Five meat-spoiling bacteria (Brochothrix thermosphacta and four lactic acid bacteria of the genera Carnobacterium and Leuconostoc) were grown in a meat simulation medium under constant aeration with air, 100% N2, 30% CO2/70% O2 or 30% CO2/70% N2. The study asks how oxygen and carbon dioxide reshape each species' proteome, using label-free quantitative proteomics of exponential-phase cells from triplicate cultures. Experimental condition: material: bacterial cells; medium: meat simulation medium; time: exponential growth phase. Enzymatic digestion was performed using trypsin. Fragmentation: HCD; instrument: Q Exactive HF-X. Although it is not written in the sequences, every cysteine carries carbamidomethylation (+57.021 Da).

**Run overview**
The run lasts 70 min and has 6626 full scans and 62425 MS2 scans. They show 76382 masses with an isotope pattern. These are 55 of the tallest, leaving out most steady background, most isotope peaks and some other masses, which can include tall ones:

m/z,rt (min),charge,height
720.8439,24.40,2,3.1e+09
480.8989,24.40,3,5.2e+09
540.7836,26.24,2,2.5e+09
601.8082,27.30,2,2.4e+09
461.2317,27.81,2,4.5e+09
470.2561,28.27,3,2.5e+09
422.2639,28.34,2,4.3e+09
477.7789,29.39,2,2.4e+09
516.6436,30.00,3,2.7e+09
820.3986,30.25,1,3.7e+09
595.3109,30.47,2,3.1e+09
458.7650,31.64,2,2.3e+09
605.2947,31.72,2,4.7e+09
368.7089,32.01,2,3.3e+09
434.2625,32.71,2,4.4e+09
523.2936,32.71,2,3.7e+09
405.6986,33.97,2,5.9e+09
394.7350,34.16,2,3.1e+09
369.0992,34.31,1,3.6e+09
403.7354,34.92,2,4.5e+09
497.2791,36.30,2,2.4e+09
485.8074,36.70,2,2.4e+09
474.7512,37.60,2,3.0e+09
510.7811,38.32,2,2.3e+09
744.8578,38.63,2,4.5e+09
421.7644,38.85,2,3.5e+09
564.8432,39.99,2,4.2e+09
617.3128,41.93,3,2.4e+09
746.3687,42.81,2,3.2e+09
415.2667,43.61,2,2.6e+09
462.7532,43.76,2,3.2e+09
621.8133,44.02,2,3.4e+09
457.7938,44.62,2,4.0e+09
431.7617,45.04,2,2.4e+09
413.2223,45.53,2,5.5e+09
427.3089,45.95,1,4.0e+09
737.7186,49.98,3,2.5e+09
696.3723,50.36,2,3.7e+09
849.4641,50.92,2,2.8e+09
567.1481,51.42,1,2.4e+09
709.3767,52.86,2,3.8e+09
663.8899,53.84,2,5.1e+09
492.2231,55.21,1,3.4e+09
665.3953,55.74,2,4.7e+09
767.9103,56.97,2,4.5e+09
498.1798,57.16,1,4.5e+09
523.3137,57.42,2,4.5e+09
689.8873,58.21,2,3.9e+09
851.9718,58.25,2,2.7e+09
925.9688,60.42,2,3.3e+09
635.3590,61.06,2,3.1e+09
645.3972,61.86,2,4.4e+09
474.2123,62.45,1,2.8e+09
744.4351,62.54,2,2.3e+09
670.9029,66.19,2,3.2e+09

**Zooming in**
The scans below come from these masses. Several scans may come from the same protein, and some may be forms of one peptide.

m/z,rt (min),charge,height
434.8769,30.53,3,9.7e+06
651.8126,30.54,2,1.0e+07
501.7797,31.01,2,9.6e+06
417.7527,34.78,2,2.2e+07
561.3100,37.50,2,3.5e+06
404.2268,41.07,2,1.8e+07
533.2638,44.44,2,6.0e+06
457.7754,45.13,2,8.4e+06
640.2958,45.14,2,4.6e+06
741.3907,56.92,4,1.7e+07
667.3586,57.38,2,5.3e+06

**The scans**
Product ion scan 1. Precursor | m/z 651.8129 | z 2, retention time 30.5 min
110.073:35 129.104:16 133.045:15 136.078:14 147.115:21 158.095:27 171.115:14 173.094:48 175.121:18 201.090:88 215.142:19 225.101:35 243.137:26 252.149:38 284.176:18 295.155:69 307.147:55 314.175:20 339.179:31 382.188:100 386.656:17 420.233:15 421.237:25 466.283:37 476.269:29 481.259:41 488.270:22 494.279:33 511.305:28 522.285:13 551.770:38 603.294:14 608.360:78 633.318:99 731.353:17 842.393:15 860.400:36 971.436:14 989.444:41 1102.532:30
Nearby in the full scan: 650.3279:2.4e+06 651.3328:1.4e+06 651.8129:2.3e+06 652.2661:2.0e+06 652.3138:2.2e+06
Labelled peaks: 147.115: y1 +K; 284.176: y2 +H; 488.270: y4 +GF; 603.294: y5 +D; 731.353: y6 +Q; 860.400: y7 +E; 989.444: y8 +E; 1102.532: y9 +L; 551.770: y9 2+; 201.090: b2 +AE; 314.175: b3 +L; 129.104: y1-H2O; 842.393: y7-H2O; 971.436: y8-H2O; 173.094: a2; 110.073: imm(H)
Sequence: AELEEQDGFHK, probability 99%
From: Regulatory protein RecX (recX, A0AAW9JYA9)

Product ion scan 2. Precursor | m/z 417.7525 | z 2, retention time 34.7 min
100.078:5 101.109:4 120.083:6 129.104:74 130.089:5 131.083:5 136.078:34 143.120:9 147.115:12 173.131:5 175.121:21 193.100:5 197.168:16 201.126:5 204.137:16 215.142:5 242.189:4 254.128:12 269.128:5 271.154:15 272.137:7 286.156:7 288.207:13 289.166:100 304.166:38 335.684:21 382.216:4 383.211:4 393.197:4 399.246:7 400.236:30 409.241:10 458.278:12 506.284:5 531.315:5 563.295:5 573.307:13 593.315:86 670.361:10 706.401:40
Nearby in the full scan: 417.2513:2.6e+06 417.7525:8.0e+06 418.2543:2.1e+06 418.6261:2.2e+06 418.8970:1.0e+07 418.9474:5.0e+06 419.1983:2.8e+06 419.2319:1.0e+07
Labelled peaks: 175.121: y1 +R; 393.197: y3 +SM; 506.284: y4 +L; 593.315: y5 +S; 706.401: y6 +I; 242.189: b2 +KI; 101.109: a1; 409.241: precursor-NH3 2+
Sequence: KISLSMR, probability 99%
From: CvfD/Ygs/GSP13 family RNA-binding post-transcriptional regulator (RAK27_00020, A0AAW9JR50)

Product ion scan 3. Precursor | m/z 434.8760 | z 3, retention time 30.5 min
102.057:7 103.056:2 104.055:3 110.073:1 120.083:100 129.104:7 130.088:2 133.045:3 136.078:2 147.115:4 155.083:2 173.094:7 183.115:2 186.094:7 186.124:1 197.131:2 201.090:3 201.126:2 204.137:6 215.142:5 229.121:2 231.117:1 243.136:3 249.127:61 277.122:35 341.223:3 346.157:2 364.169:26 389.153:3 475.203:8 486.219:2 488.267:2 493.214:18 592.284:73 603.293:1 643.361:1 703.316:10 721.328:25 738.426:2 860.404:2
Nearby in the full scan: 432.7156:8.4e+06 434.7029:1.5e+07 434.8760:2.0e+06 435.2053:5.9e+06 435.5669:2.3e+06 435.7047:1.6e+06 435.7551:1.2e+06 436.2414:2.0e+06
Same neutral mass as scan 1, at another charge and at about the same time. The peaks in common include scan 1's b2, y1, y4, y5 and y7.
Labelled peaks: 147.115: y1 +K; 488.267: y4 +GFH; 603.293: y5 +D; 860.404: y7 +EQ; 201.090: b2 +AE; 129.104: y1-H2O; 130.088: y1-NH3; 486.219: y8-H2O 2+; 173.094: a2; 102.057: imm(E); 110.073: imm(H); 120.083: imm(F)
Sequence: AELEEQDGFHK, probability 99%
From: Regulatory protein RecX (recX, A0AAW9JYA9)
Likely also present: FEVECGK [z=2] - 204.137: y2; 277.122: b2; 364.169: y3; 493.214: y4; 592.284: y5; 721.328: y6

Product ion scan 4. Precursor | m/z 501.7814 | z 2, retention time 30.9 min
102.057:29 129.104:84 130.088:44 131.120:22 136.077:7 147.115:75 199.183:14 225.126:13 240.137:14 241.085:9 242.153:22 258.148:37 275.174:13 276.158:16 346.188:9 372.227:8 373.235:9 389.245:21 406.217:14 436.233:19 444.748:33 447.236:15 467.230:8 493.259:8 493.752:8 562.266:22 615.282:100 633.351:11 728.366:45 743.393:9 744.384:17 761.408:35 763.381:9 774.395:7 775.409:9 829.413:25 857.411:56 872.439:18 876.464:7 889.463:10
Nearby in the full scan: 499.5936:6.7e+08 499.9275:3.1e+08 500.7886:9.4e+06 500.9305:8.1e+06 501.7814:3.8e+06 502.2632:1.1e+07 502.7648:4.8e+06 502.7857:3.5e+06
Labelled peaks: 147.115: y1 +K; 275.174: y2 +Q; 406.217: y3 +M; 633.351: y5 +NL; 761.408: y6 +Q; 889.463: y7 +Q; 242.153: b2 +IQ; 129.104: y1-H2O; 130.088: y1-NH3; 258.148: y2-NH3; 744.384: y6-NH3; 872.439: y7-NH3; 225.126: b2-NH3; 467.230: b4-NH3; 493.259: precursor-NH3 2+
Sequence: IQQNLMQK, probability 99%
From: Regulatory protein RecX (recX, A0AAW9JYA9)

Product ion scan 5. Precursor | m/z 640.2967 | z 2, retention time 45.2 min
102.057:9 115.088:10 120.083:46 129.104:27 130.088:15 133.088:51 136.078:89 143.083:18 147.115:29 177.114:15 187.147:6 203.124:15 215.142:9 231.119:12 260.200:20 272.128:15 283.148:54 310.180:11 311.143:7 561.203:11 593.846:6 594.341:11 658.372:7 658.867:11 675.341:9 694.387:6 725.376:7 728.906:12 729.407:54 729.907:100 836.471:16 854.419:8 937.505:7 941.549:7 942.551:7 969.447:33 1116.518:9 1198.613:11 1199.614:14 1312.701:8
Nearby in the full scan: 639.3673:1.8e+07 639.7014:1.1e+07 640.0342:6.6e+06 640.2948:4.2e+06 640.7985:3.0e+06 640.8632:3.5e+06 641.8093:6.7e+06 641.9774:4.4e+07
Labelled peaks: 147.115: y1 +K; 310.180: y2 +Y; 725.376: y6; 854.419: y7 +E; 969.447: y8 +D; 1116.518: y9 +F; 311.143: b2 +YF; 129.104: y1-H2O; 130.088: y1-NH3; 283.148: a2; 102.057: imm(E); 120.083: imm(F); 136.078: imm(Y)
Sequence: YFDEMNAVYK, probability 99%
From: RidA family protein (RAK27_12270, A0AAW9JVV9)

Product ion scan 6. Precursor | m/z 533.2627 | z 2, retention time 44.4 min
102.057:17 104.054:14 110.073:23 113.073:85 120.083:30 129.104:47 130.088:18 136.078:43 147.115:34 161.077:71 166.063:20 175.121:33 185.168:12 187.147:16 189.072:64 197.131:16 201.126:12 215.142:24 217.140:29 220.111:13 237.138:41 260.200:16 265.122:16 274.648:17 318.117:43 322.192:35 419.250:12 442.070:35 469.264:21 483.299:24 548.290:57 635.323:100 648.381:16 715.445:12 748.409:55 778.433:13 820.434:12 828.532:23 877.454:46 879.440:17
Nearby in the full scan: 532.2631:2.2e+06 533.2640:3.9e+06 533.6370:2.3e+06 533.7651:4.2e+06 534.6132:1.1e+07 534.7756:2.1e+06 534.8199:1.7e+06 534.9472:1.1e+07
Labelled peaks: 175.121: y1 +R; 322.192: y2 +F; 548.290: y4 +PE; 274.648: y4 2+; 635.323: y5 +S; 748.409: y6 +I; 877.454: y7 +E; 189.072: b2 +GM; 318.117: b3 +E; 161.077: a2; 201.126: internal-IS; 102.057: imm(E); 104.054: imm(M); 120.083: imm(F)
Sequence: GMEISPEFR, probability 99%
From: Regulatory protein RecX (recX, A0AAW9JYA9)

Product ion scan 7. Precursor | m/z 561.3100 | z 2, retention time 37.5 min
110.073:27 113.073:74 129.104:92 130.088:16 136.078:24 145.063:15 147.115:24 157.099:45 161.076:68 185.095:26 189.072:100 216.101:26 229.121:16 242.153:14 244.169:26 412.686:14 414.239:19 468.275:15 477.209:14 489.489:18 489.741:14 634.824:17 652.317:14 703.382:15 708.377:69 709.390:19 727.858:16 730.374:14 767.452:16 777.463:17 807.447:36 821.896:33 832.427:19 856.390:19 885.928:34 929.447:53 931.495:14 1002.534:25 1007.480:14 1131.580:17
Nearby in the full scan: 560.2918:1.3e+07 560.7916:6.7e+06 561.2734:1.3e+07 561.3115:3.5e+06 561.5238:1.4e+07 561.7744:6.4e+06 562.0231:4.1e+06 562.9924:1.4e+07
Labelled peaks: 708.377: y6; 807.447: y7 +V; 468.275: y8 2+ +K; 414.239: b4
Sequence: ADKVGFESLR, probability 90%
From: CvfD/Ygs/GSP13 family RNA-binding post-transcriptional regulator (RAK27_00020, A0AAW9JR50)

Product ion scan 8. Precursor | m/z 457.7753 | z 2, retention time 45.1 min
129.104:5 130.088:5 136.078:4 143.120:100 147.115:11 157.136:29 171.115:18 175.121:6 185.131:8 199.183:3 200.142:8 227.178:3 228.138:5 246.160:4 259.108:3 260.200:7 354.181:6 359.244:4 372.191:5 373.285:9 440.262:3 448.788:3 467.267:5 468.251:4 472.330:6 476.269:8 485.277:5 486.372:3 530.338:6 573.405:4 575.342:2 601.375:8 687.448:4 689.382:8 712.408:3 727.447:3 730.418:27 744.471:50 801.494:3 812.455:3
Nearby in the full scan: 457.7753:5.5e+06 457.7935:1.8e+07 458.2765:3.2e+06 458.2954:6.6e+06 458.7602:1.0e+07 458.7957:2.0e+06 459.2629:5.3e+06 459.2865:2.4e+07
Labelled peaks: 147.115: y1 +K; 260.200: y2 +L; 373.285: y3 +I; 486.372: y4 +L; 573.405: y5 +S; 687.448: y6 +N; 801.494: y7 +N; 129.104: y1-H2O; 130.088: y1-NH3
Sequence: [Acetyl]-ANNSLILK, probability 90%
From: Uncharacterized protein (CKN69_13150, A0A5F0MH60)

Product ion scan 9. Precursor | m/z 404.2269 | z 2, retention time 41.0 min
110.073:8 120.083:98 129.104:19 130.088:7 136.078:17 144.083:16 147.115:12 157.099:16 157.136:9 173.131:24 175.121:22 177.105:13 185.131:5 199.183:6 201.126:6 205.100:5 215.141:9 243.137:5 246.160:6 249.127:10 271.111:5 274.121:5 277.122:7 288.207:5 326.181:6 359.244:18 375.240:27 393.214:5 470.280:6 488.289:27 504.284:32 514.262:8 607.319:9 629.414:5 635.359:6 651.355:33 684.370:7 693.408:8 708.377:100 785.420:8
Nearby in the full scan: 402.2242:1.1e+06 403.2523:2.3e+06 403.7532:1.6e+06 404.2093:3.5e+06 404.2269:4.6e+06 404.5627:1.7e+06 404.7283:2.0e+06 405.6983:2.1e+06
Labelled peaks: 175.121: y1 +R; 288.207: y2 +L; 375.240: y3 +S; 504.284: y4 +E; 651.355: y5 +F; 326.181: y5 2+; 708.377: y6 +G; 157.099: b2 +VG; 129.104: a2; 173.131: internal-SL-CO; 177.105: internal-GF-CO; 201.126: internal-SL; 205.100: internal-GF; 249.127: internal-FE-CO; 277.122: internal-FE; 120.083: imm(F)
Sequence: VGFESLR, probability 99%
From: CvfD/Ygs/GSP13 family RNA-binding post-transcriptional regulator (RAK27_00020, A0AAW9JR50)

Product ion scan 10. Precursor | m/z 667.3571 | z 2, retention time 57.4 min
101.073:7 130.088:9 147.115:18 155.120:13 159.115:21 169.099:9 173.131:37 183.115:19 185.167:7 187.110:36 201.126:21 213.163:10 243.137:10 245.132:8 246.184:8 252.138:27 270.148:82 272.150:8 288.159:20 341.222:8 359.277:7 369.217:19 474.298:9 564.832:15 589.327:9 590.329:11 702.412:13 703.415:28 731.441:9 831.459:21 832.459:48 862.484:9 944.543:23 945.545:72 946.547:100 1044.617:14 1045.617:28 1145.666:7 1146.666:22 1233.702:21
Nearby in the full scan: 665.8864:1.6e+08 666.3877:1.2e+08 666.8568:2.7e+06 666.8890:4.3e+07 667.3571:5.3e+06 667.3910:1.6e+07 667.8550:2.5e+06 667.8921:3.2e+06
Labelled peaks: 147.115: y1 +K; 703.415: y6; 832.459: y7 +E; 945.545: y8 +I; 130.088: y1-NH3; 201.126: a2
Sequence: IDCIEM[Oxidation]KIPAK, probability 50%
From: Switch protein/serine kinase and anti-sigma factor (Inhibitory sigma-B binding protein) (rsbW, A0A2X0QCR1, Brochothrix thermosphacta), if the peptide is right

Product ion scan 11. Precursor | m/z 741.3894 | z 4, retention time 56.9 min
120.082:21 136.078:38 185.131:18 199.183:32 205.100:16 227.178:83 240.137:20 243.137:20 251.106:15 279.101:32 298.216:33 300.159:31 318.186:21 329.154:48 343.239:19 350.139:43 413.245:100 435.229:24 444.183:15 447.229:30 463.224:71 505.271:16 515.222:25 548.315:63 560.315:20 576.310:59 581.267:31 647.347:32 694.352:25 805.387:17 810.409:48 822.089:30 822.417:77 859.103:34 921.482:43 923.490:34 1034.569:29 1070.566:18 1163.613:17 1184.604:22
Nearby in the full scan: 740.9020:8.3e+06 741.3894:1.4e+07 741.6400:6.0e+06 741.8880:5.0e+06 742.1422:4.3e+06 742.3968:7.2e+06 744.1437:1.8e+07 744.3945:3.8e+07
Labelled peaks: 822.089: y22 3+; 921.482: y25 3+ +GIQ; 240.137: b3-H2O; 120.082: imm(F); 136.078: imm(Y); 822.417: y22 3+ 13C
Sequence: VTGIQPYGAFVSLDKDTQGLVHISECK, probability 60%
From: CvfD/Ygs/GSP13 family RNA-binding post-transcriptional regulator (RAK27_00020, A0AAW9JR50), if the peptide is right

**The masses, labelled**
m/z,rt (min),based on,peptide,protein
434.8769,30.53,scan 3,AELEEQDGFHK,recX
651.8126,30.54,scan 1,AELEEQDGFHK,recX
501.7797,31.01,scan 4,IQQNLMQK,recX
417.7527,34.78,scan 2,KISLSMR,CvfD/Ygs/GSP13 family RNA-binding post-transcriptional regulator (A0AAW9JR50)
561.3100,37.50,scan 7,ADKVGFESLR,CvfD/Ygs/GSP13 family RNA-binding post-transcriptional regulator (A0AAW9JR50)
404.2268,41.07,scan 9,VGFESLR,CvfD/Ygs/GSP13 family RNA-binding post-transcriptional regulator (A0AAW9JR50)
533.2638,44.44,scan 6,GMEISPEFR,recX
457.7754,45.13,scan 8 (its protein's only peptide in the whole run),[Acetyl]-ANNSLILK,Uncharacterized protein (A0A5F0MH60) (rests on one peptide)
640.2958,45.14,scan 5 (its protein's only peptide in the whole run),YFDEMNAVYK,RidA family protein (A0AAW9JVV9) (rests on one peptide)
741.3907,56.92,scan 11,VTGIQPYGAFVSLDKDTQGLVHISECK (uncertain),"CvfD/Ygs/GSP13 family RNA-binding post-transcriptional regulator (A0AAW9JR50), if the peptide is right"
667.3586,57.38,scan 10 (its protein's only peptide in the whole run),IDCIEM[Oxidation]KIPAK (uncertain),"rsbW, if the peptide is right (rests on one peptide)"

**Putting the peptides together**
- Scans 1, 3, 4 and 6: 3 peptides of Regulatory protein RecX (recX, A0AAW9JYA9). These scans cover residues 59-78 and 201-208 of its 286 residues.
- Scans 2, 7 and 9: 3 peptides of CvfD/Ygs/GSP13 family RNA-binding post-transcriptional regulator (RAK27_00020, A0AAW9JR50). These scans cover residues 69-75 and 97-106 of its 125 residues. Scan 11 may belong here too.